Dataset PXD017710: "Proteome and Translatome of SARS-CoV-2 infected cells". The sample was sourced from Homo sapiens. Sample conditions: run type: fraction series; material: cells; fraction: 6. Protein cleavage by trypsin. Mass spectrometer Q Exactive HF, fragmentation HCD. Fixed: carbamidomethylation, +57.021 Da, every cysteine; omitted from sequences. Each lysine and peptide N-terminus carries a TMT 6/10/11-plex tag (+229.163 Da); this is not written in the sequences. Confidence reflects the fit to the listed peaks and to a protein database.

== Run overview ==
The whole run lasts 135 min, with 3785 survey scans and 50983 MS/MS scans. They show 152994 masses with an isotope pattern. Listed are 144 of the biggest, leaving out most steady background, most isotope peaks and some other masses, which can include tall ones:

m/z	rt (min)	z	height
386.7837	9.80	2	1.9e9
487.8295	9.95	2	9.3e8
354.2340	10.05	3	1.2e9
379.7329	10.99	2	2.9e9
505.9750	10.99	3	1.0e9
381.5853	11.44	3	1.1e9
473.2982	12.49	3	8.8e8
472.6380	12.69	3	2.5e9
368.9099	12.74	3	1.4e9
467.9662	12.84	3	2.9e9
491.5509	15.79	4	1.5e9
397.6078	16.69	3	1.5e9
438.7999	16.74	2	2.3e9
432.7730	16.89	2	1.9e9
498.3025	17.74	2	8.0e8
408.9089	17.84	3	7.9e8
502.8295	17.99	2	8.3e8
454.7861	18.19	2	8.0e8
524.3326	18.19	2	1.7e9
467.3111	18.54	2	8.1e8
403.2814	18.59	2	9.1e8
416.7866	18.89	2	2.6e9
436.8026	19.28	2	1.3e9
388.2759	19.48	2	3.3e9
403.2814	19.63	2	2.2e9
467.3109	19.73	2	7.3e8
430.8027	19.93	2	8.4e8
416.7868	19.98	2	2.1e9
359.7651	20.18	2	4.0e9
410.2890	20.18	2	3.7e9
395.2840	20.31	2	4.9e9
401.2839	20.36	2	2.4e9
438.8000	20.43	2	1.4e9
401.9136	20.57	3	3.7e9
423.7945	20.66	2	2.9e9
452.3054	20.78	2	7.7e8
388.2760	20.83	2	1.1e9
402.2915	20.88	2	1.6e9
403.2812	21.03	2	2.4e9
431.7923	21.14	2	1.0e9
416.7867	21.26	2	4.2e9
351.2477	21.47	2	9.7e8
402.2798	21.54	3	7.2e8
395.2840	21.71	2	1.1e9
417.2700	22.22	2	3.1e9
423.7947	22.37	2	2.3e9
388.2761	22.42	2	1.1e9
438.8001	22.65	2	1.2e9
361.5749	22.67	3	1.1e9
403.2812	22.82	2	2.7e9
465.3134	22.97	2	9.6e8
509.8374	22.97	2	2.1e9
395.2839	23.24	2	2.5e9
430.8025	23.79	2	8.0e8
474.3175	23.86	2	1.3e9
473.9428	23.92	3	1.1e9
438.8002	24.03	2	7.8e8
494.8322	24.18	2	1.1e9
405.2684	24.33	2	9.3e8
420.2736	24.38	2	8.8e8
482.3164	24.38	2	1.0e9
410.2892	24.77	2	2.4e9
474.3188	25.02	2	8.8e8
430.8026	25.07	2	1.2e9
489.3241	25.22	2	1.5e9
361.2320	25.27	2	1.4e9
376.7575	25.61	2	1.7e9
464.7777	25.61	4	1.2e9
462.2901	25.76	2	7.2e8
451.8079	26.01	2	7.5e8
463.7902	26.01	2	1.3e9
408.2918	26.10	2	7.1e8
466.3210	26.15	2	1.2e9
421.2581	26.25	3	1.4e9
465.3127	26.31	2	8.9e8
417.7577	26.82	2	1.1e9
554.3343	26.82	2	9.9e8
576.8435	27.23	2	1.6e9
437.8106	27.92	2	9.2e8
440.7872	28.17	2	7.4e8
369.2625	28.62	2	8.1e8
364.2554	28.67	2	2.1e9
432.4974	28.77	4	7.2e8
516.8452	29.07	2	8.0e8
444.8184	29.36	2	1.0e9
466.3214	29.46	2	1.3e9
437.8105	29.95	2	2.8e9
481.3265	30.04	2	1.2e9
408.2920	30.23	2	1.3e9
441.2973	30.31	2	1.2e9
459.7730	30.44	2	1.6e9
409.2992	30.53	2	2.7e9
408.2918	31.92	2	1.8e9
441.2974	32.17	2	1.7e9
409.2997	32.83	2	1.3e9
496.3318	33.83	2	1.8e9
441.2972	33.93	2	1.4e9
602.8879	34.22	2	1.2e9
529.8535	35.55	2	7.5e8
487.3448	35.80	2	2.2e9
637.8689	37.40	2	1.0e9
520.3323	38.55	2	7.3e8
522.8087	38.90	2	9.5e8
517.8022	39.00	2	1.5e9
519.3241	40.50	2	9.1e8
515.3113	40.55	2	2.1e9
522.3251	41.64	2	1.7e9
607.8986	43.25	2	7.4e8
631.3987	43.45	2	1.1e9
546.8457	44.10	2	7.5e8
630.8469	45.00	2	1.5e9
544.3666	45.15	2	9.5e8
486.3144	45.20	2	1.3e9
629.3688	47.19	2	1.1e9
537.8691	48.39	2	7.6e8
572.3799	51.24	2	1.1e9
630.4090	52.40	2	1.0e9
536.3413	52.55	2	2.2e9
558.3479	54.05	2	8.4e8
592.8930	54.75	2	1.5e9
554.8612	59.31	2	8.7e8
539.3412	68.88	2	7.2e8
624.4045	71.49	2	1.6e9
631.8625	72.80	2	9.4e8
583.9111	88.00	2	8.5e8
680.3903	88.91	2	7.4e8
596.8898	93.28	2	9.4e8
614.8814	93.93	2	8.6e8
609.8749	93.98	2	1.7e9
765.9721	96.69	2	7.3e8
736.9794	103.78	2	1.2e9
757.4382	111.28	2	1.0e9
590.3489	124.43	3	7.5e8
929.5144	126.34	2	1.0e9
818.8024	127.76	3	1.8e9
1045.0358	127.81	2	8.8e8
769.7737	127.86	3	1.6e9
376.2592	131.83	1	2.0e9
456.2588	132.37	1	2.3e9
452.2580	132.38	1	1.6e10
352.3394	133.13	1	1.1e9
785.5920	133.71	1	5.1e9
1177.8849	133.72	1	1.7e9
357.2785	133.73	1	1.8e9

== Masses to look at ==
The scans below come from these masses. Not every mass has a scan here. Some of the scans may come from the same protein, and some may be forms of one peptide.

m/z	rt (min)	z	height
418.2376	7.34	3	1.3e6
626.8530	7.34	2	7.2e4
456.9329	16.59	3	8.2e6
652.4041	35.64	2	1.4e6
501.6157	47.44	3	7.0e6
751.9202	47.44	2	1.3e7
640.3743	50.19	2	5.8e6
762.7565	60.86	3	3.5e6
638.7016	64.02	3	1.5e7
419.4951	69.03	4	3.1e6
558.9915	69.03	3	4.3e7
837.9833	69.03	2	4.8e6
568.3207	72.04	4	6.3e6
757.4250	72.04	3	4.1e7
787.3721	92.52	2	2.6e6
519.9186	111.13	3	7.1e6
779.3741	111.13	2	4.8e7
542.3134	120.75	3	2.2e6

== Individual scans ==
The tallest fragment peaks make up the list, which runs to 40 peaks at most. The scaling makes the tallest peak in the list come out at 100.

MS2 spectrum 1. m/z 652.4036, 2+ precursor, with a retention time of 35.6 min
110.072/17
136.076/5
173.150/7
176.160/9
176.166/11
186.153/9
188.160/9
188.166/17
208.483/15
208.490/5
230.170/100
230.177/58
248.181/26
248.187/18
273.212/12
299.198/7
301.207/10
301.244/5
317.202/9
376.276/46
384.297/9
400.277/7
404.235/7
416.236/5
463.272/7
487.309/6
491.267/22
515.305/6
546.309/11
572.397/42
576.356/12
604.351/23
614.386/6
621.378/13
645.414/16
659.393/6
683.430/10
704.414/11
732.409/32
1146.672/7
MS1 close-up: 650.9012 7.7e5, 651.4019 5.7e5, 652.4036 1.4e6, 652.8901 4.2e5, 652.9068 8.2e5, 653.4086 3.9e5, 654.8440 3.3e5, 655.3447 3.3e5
Top hit: SSSLQPVK
Confidence in the match: almost certain
Other possibilities: none in contention
Protein: Protein jagged-1 (JAG1, P78504)
Annotated peaks:
110.072/17 "?"
136.076/5 "?"
173.150/7 "?"
176.160/9 "?"
176.166/11 "?"
186.153/9 "?"
188.160/9 "?"
188.166/17 "?"
208.483/15 "?"
208.490/5 "?"
230.170/100 "whole tag"
230.177/58 "?"
248.181/26 "?"
248.187/18 "?"
273.212/12 "?"
299.198/7 "?"
301.207/10 "?"
301.244/5 "?"
317.202/9 "b1+"
376.276/46 "y1+"
384.297/9 "?"
400.277/7 "?"
404.235/7 "b2+"
416.236/5 "?"
463.272/7 "a3+"
487.309/6 "?"
491.267/22 "b3+"
515.305/6 "?"
546.309/11 "?"
572.397/42 "y3+"
576.356/12 "a4+"
604.351/23 "b4+"
614.386/6 "?"
621.378/13 "?"
645.414/16 "?"
659.393/6 "?"
683.430/10 "y4-NH3+"
704.414/11 "a5+"
732.409/32 "b5+"
1146.672/7 "?"

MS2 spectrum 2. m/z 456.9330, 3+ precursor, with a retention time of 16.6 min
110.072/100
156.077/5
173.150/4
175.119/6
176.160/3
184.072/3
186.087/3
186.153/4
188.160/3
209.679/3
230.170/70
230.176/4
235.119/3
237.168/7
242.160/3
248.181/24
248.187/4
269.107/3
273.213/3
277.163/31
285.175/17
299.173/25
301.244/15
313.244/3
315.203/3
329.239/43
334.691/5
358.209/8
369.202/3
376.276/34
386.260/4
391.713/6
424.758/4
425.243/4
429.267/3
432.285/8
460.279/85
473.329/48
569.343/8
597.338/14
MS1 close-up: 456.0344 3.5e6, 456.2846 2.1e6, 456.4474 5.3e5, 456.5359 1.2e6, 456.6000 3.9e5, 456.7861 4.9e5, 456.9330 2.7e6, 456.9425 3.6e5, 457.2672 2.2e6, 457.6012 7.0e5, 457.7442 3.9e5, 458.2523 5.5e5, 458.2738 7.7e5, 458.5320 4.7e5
Top hit: VMHANNPK
Confidence in the match: almost certain
Other possibilities: none in contention
Protein: Protein adenylyltransferase SelO, mitochondrial (SELENOO, Q9BVL4)
Annotated peaks:
110.072/100 "Imm-H"
156.077/5 "?"
173.150/4 "?"
175.119/6 "?"
176.160/3 "?"
184.072/3 "?"
186.087/3 "internal AN"
186.153/4 "?"
188.160/3 "?"
209.679/3 "?"
230.170/70 "whole tag"
230.176/4 "?"
235.119/3 "?"
237.168/7 "y2++"
242.160/3 "?"
248.181/24 "?"
248.187/4 "?"
269.107/3 "internal MH"
273.213/3 "?"
277.163/31 "?"
285.175/17 "?"
299.173/25 "b3++"
301.244/15 "a1+"
313.244/3 "?"
315.203/3 "?"
329.239/43 "b1+"
334.691/5 "b4++"
358.209/8 "?"
369.202/3 "?"
376.276/34 "y1+"
386.260/4 "?"
391.713/6 "b5++"
424.758/4 "?"
425.243/4 "?"
429.267/3 "?"
432.285/8 "a2+"
460.279/85 "b2+"
473.329/48 "y2+"
569.343/8 "a3+"
597.338/14 "b3+"

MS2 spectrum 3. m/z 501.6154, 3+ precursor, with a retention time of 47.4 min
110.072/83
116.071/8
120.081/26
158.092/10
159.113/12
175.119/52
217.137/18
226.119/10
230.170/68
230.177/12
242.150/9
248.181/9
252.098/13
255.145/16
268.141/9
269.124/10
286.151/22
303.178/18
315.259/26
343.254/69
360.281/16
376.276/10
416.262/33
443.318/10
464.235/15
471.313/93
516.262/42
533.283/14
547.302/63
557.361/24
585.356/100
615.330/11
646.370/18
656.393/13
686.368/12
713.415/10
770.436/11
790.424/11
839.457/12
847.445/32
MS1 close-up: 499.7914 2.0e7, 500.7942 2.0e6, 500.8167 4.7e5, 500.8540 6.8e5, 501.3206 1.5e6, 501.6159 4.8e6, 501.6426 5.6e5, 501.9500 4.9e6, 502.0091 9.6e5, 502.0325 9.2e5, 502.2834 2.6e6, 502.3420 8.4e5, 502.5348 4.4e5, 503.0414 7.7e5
Top hit: IQNAGGSVMIQR
Confidence in the match: almost certain
Other possibilities: none in contention
Protein: Protein phosphatase 1B (PPM1B, O75688) (or a close relative)
Annotated peaks:
110.072/83 "?"
116.071/8 "?"
120.081/26 "?"
158.092/10 "y1-NH3+"
159.113/12 "?"
175.119/52 "y1+"
217.137/18 "?"
226.119/10 "?"
230.170/68 "whole tag"
230.177/12 "?"
242.150/9 "internal IQ"
248.181/9 "?"
252.098/13 "?"
255.145/16 "?"
268.141/9 "?"
269.124/10 "?"
286.151/22 "y2-NH3+"
303.178/18 "y2+"
315.259/26 "a1+"
343.254/69 "b1+"
360.281/16 "?"
376.276/10 "?"
416.262/33 "y3+"
443.318/10 "a2+"
464.235/15 "?"
471.313/93 "b2+"
516.262/42 "?"
533.283/14 "?"
547.302/63 "y4+"
557.361/24 "a3+"
585.356/100 "b3+"
615.330/11 "?"
646.370/18 "y5+"
656.393/13 "b4+"
686.368/12 "?"
713.415/10 "b5+"
770.436/11 "b6+"
790.424/11 "y7+"
839.457/12 "b7-H2O+"
847.445/32 "y8+"
Probably mixed in: GNDVAFHFNPR/3 at m/z 501.60, with b3+ 516.26, y4+ 533.28, b4+ 615.33, b5+ 686.37

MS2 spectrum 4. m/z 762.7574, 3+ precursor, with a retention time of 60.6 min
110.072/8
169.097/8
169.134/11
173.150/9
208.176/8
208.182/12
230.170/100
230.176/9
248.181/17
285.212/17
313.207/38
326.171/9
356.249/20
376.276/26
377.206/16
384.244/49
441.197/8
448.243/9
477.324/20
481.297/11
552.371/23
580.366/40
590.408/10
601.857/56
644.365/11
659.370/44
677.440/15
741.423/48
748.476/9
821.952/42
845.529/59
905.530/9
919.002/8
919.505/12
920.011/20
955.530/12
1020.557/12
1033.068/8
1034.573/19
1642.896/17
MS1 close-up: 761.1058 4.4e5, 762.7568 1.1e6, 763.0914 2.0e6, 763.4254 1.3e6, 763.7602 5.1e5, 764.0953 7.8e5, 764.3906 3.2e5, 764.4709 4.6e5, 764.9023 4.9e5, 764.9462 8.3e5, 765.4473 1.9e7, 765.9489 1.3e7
Top hit: M(ox)APVPLDDSNRPASLTK
Confidence in the match: almost certain
Other possibilities: none in contention
Protein: Bcl-2-associated transcription factor 1 (BCLAF1, Q9NYF8)
Annotated peaks:
110.072/8 "?"
169.097/8 "internal AP"
169.134/11 "?"
173.150/9 "?"
208.176/8 "?"
208.182/12 "?"
230.170/100 "whole tag"
230.176/9 "?"
248.181/17 "?"
285.212/17 "?"
313.207/38 "?"
326.171/9 "internal PLD"
356.249/20 "?"
376.276/26 "y1+"
377.206/16 "b1+"
384.244/49 "b2-CH4SO+"
441.197/8 "internal PLDD"
448.243/9 "b2+"
477.324/20 "y2+"
481.297/11 "b3-CH4SO+"
552.371/23 "?"
580.366/40 "b4-CH4SO+"
590.408/10 "y3+"
601.857/56 "y9++"
644.365/11 "b4+"
659.370/44 "y10++"
677.440/15 "y4+"
741.423/48 "b5+"
748.476/9 "y5+"
821.952/42 "y13++"
845.529/59 "y6+"
905.530/9 "b7-CH4SO+"
919.002/8 "?"
919.505/12 "?"
920.011/20 "y15++"
955.530/12 "y16++"
1020.557/12 "b8-CH4SO+"
1033.068/8 "?"
1034.573/19 "?"
1642.896/17 "y13+"

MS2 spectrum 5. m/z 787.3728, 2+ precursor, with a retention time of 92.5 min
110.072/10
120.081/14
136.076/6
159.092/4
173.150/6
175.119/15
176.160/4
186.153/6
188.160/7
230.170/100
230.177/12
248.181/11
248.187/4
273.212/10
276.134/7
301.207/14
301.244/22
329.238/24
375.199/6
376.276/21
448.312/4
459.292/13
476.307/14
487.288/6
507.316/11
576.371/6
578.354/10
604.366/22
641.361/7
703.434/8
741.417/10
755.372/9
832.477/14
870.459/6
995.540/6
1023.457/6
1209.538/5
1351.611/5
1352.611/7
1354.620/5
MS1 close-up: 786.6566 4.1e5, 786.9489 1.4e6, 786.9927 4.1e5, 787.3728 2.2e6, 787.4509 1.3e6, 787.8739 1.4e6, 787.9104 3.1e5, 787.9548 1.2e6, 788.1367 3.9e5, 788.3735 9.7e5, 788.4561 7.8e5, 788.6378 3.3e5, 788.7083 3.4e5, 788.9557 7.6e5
Top hit: AWM(ox)AFMSEAER
Confidence in the match: about even
Other possibilities: AWMAFM(ox)SEAER (less likely)
Protein: Protein kinase C and casein kinase substrate in neurons protein 2 (PACSIN2, Q9UNF0)
Annotated peaks, taking the likeliest candidate:
110.072/10 "?"
120.081/14 "Imm-F"
136.076/6 "?"
159.092/4 "Imm-W"
173.150/6 "?"
175.119/15 "y1+"
176.160/4 "?"
186.153/6 "?"
188.160/7 "?"
230.170/100 "whole tag"
230.177/12 "?"
248.181/11 "?"
248.187/4 "?"
273.212/10 "a1+"
276.134/7 "?"
301.207/14 "b1+"
301.244/22 "?"
329.238/24 "?"
375.199/6 "y3+"
376.276/21 "?"
448.312/4 "?"
459.292/13 "a2+"
476.307/14 "?"
487.288/6 "b2+"
507.316/11 "?"
576.371/6 "?"
578.354/10 "?"
604.366/22 "?"
641.361/7 "b4-CH4SO+"
703.434/8 "?"
741.417/10 "?"
755.372/9 "parent-CH4SO++"
832.477/14 "?"
870.459/6 "?"
995.540/6 "?"
1023.457/6 "y9-CH4SO+"
1209.538/5 "y10-CH4SO+"
1351.611/5 "?"
1352.611/7 "?"
1354.620/5 "?"
Probably mixed in: VFQVEYAMK/2 at m/z 786.95, with y1+ 376.28, b2+ 476.31, y2+ 507.32, y3+ 578.35, b3+ 604.37, b4+ 703.43, y4+ 741.42, b5+ 832.48, y5+ 870.46, b6+ 995.54

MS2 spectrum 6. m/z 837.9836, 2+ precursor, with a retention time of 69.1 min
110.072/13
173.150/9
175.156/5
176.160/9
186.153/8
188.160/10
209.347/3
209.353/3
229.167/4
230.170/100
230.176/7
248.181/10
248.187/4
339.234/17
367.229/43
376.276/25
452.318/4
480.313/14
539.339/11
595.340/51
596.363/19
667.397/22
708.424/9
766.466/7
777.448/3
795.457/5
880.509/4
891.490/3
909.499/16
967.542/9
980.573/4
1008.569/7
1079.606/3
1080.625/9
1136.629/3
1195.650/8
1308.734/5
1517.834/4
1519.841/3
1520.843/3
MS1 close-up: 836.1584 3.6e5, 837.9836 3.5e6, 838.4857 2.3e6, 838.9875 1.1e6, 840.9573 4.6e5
Top hit: HLDLSNVAGYK
Confidence in the match: almost certain
Other possibilities: none in contention
Protein: Protein kinase C and casein kinase substrate in neurons protein 2 (PACSIN2, Q9UNF0)
Annotated peaks:
110.072/13 "Imm-H"
173.150/9 "?"
175.156/5 "?"
176.160/9 "?"
186.153/8 "?"
188.160/10 "?"
209.347/3 "?"
209.353/3 "?"
229.167/4 "?"
230.170/100 "whole tag"
230.176/7 "?"
248.181/10 "?"
248.187/4 "?"
339.234/17 "a1+"
367.229/43 "b1+"
376.276/25 "y1+"
452.318/4 "a2+"
480.313/14 "b2+"
539.339/11 "y2+"
595.340/51 "b3+"
596.363/19 "y3+"
667.397/22 "y4+"
708.424/9 "b4+"
766.466/7 "y5+"
777.448/3 "b5-H2O+"
795.457/5 "b5+"
880.509/4 "y6+"
891.490/3 "b6-H2O+"
909.499/16 "b6+"
967.542/9 "y7+"
980.573/4 "a7+"
1008.569/7 "b7+"
1079.606/3 "b8+"
1080.625/9 "y8+"
1136.629/3 "b9+"
1195.650/8 "y9+"
1308.734/5 "y10+"
1517.834/4 "?"
1519.841/3 "?"
1520.843/3 "?"

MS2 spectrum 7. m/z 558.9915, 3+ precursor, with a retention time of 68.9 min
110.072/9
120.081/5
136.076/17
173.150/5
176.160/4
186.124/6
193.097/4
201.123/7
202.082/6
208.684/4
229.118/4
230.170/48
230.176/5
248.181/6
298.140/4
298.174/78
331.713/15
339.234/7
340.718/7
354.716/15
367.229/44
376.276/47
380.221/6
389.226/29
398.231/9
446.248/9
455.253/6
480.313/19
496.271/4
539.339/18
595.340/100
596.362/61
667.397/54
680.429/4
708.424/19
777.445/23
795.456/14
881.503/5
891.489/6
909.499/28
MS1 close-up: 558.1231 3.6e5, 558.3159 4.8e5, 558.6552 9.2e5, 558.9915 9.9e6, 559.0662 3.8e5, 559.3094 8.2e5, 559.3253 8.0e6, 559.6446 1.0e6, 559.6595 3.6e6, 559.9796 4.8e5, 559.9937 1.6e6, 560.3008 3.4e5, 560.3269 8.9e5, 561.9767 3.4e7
Same neutral mass as scan 6, in a different charge state and at about the same time. Shared peaks include scan 6's b3+, b4+, b5+, b6+, y1+, y2+, y3+ and y4+.
Top hit: HLDLSNVAGYK
Confidence in the match: almost certain
Other possibilities: none in contention
Protein: Protein kinase C and casein kinase substrate in neurons protein 2 (PACSIN2, Q9UNF0)
Annotated peaks:
110.072/9 "Imm-H"
120.081/5 "?"
136.076/17 "Imm-Y"
173.150/5 "?"
176.160/4 "?"
186.124/6 "?"
193.097/4 "?"
201.123/7 "internal LS"
202.082/6 "internal SN"
208.684/4 "?"
229.118/4 "internal LD"
230.170/48 "whole tag"
230.176/5 "?"
248.181/6 "?"
298.140/4 "?"
298.174/78 "b3++"
331.713/15 "?"
339.234/7 "a1+"
340.718/7 "?"
354.716/15 "b4++"
367.229/44 "b1+"
376.276/47 "y1+"
380.221/6 "?"
389.226/29 "b5-H2O++"
398.231/9 "b5++"
446.248/9 "b6-H2O++"
455.253/6 "b6++"
480.313/19 "b2+"
496.271/4 "b7-NH3++"
539.339/18 "y2+"
595.340/100 "b3+"
596.362/61 "y3+"
667.397/54 "y4+"
680.429/4 "a4+"
708.424/19 "b4+"
777.445/23 "b5-H2O+"
795.456/14 "b5+"
881.503/5 "a6+"
891.489/6 "b6-H2O+"
909.499/28 "b6+"

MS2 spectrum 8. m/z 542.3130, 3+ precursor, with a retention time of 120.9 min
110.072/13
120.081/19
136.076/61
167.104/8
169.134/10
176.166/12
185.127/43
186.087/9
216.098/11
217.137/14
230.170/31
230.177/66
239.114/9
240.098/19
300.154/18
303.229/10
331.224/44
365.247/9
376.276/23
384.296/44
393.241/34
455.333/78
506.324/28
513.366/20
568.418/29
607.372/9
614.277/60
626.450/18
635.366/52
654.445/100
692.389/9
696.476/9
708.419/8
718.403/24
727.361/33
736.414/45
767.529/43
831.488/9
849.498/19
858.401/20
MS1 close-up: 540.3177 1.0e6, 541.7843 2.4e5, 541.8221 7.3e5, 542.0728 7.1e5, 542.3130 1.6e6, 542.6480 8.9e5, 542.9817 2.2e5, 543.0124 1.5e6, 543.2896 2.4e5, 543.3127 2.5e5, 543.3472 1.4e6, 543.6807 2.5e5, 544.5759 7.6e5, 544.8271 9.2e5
Top hit: unidentified

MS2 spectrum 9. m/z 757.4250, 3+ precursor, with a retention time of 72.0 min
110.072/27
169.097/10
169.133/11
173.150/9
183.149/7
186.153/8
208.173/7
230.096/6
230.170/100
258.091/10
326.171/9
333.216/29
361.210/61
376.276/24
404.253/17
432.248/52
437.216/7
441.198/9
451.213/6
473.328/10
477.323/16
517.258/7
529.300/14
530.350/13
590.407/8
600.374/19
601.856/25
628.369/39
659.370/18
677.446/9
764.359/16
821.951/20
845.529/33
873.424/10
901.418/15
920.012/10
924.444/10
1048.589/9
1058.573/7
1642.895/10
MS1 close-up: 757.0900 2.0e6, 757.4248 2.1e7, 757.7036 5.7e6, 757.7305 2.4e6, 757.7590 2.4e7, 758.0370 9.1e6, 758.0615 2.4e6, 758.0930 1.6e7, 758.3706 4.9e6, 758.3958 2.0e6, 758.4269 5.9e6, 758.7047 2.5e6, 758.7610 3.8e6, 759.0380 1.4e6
Relative to scan 4, this peptide measures about 16.00 Da lighter. The peaks in common include that scan's y3+, y4+, y6+, y9++, y10++, y13+, y13++ and y15++. Shifted by that mass: scan 4's b1+ to 361.21, b2+ to 432.25, b4+ to 628.37.
Top hit: MAPVPLDDSNRPASLTK
Confidence in the match: almost certain
Other possibilities: none in contention
Protein: Bcl-2-associated transcription factor 1 (BCLAF1, Q9NYF8)
Annotated peaks:
110.072/27 "?"
169.097/10 "internal AP"
169.133/11 "?"
173.150/9 "?"
183.149/7 "?"
186.153/8 "?"
208.173/7 "?"
230.096/6 "?"
230.170/100 "whole tag"
258.091/10 "?"
326.171/9 "internal PLD"
333.216/29 "a1+"
361.210/61 "b1+"
376.276/24 "y1+"
404.253/17 "a2+"
432.248/52 "b2+"
437.216/7 "?"
441.198/9 "internal PLDD"
451.213/6 "?"
473.328/10 "?"
477.323/16 "y2+"
517.258/7 "?"
529.300/14 "b3+"
530.350/13 "?"
590.407/8 "y3+"
600.374/19 "a4+"
601.856/25 "y9++"
628.369/39 "b4+"
659.370/18 "y10++"
677.446/9 "y4+"
764.359/16 "?"
821.951/20 "y13++"
845.529/33 "y6+"
873.424/10 "?"
901.418/15 "?"
920.012/10 "y15++"
924.444/10 "?"
1048.589/9 "?"
1058.573/7 "?"
1642.895/10 "y13+"

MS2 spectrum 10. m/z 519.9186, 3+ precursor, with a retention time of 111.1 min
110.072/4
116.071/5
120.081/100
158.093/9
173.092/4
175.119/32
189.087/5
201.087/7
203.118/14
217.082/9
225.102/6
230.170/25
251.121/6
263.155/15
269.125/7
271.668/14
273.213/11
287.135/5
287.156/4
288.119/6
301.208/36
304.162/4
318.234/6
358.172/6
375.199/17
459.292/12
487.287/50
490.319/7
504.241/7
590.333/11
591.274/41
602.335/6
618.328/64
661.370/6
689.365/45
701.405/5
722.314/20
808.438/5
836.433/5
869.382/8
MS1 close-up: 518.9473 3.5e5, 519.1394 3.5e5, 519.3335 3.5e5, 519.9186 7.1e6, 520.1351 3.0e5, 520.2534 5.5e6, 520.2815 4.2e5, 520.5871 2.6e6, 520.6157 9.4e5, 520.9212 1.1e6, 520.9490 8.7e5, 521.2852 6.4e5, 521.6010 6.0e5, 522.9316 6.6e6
Top hit: AWMAFMSEAER
Confidence in the match: almost certain
Other possibilities: none in contention
Protein: Protein kinase C and casein kinase substrate in neurons protein 2 (PACSIN2, Q9UNF0)
Annotated peaks:
110.072/4 "?"
116.071/5 "?"
120.081/100 "Imm-F"
158.093/9 "y1-NH3+"
173.092/4 "internal EA-CO"
175.119/32 "y1+"
189.087/5 "internal SE-CO"
201.087/7 "internal EA"
203.118/14 "?"
217.082/9 "internal SE"
225.102/6 "?"
230.170/25 "whole tag"
251.121/6 "?"
263.155/15 "?"
269.125/7 "?"
271.668/14 "?"
273.213/11 "a1+"
287.135/5 "y2-NH3+"
287.156/4 "?"
288.119/6 "internal SEA"
301.208/36 "b1+"
304.162/4 "y2+"
318.234/6 "?"
358.172/6 "y3-NH3+"
375.199/17 "y3+"
459.292/12 "a2+"
487.287/50 "b2+"
490.319/7 "?"
504.241/7 "y4+"
590.333/11 "a3+"
591.274/41 "y5+"
602.335/6 "?"
618.328/64 "b3+"
661.370/6 "a4+"
689.365/45 "b4+"
701.405/5 "?"
722.314/20 "y6+"
808.438/5 "a5+"
836.433/5 "b5+"
869.382/8 "y7+"

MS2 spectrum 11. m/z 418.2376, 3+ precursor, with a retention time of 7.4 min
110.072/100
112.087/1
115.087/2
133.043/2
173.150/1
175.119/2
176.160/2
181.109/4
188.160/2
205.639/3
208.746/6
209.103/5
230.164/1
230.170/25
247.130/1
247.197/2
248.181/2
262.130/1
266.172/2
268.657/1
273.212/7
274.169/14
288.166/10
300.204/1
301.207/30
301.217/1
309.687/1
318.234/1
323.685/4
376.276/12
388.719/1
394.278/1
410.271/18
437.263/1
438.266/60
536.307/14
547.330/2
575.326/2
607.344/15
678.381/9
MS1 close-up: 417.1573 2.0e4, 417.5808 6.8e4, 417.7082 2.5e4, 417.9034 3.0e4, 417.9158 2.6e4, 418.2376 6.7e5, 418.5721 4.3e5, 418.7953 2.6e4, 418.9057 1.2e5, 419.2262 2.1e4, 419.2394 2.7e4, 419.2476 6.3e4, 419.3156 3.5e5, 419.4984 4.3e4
Top hit: AHHAACK
Confidence in the match: almost certain
Other possibilities: none in contention
Protein: Protein kinase C and casein kinase substrate in neurons protein 2 (PACSIN2, Q9UNF0)
Annotated peaks:
110.072/100 "Imm-H"
112.087/1 "?"
115.087/2 "?"
133.043/2 "Imm-C(cam)"
173.150/1 "?"
175.119/2 "?"
176.160/2 "?"
181.109/4 "internal HA-CO"
188.160/2 "?"
205.639/3 "?"
208.746/6 "?"
209.103/5 "internal HA"
230.164/1 "?"
230.170/25 "whole tag"
247.130/1 "?"
247.197/2 "?"
248.181/2 "?"
262.130/1 "?"
266.172/2 "?"
268.657/1 "y2++"
273.212/7 "a1+"
274.169/14 "?"
288.166/10 "b3++"
300.204/1 "?"
301.207/30 "b1+"
301.217/1 "?"
309.687/1 "?"
318.234/1 "?"
323.685/4 "b4++"
376.276/12 "y1+"
388.719/1 "?"
394.278/1 "?"
410.271/18 "a2+"
437.263/1 "?"
438.266/60 "b2+"
536.307/14 "y2+"
547.330/2 "a3+"
575.326/2 "b3+"
607.344/15 "y3+"
678.381/9 "y4+"

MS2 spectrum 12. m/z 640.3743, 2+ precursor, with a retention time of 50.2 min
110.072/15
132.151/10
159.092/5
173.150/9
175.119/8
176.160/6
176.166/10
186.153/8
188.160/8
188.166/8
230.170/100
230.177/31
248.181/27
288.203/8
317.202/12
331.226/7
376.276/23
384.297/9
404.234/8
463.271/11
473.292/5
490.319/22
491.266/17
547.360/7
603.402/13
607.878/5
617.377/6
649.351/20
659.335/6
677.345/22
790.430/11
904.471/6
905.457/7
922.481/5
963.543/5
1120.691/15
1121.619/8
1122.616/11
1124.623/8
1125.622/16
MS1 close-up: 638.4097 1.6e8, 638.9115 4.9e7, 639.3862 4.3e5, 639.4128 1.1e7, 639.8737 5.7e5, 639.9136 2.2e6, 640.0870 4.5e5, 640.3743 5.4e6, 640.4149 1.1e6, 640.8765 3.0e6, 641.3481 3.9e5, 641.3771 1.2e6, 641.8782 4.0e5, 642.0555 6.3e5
Top hit: SSSWINK
Confidence in the match: almost certain
Other possibilities: none in contention
Protein: Peroxisomal biogenesis factor 3 (PEX3, P56589)
Annotated peaks:
110.072/15 "?"
132.151/10 "?"
159.092/5 "Imm-W"
173.150/9 "?"
175.119/8 "?"
176.160/6 "?"
176.166/10 "?"
186.153/8 "?"
188.160/8 "?"
188.166/8 "?"
230.170/100 "whole tag"
230.177/31 "?"
248.181/27 "?"
288.203/8 "?"
317.202/12 "b1+"
331.226/7 "?"
376.276/23 "y1+"
384.297/9 "?"
404.234/8 "b2+"
463.271/11 "a3+"
473.292/5 "y2-NH3+"
490.319/22 "y2+"
491.266/17 "b3+"
547.360/7 "?"
603.402/13 "y3+"
607.878/5 "?"
617.377/6 "?"
649.351/20 "a4+"
659.335/6 "b4-H2O+"
677.345/22 "b4+"
790.430/11 "b5+"
904.471/6 "b6+"
905.457/7 "?"
922.481/5 "?"
963.543/5 "y6+"
1120.691/15 "?"
1121.619/8 "?"
1122.616/11 "?"
1124.623/8 "?"
1125.622/16 "?"

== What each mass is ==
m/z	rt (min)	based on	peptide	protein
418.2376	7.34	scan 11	AHHAACK	PACSIN2
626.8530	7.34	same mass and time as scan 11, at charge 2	AHHAACK	PACSIN2
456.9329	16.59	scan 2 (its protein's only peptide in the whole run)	VMHANNPK	SELENOO (rests on one peptide)
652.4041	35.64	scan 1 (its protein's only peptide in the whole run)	SSSLQPVK	JAG1 (rests on one peptide)
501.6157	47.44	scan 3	IQNAGGSVMIQR	PPM1B (or a close relative)
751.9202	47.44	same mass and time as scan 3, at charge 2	IQNAGGSVMIQR	PPM1B (or a close relative)
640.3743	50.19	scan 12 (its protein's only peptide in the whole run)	SSSWINK	PEX3 (rests on one peptide)
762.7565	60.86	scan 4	M(ox)APVPLDDSNRPASLTK	BCLAF1
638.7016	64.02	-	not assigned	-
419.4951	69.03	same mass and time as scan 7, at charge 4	HLDLSNVAGYK	PACSIN2
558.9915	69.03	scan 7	HLDLSNVAGYK	PACSIN2
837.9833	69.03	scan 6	HLDLSNVAGYK	PACSIN2
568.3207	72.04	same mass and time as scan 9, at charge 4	MAPVPLDDSNRPASLTK	BCLAF1
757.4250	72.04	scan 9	MAPVPLDDSNRPASLTK	BCLAF1
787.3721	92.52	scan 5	AWM(ox)AFMSEAER (site uncertain)	PACSIN2
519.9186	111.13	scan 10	AWMAFMSEAER	PACSIN2
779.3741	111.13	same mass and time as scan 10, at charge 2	AWMAFMSEAER	PACSIN2
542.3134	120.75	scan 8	not assigned	-

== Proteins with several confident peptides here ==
- Scans 5, 6, 7, 10 and 11: 3 peptides of Protein kinase C and casein kinase substrate in neurons protein 2 (PACSIN2, Q9UNF0). These scans cover residues 82-92, 158-164 and 254-264 of its 486 residues.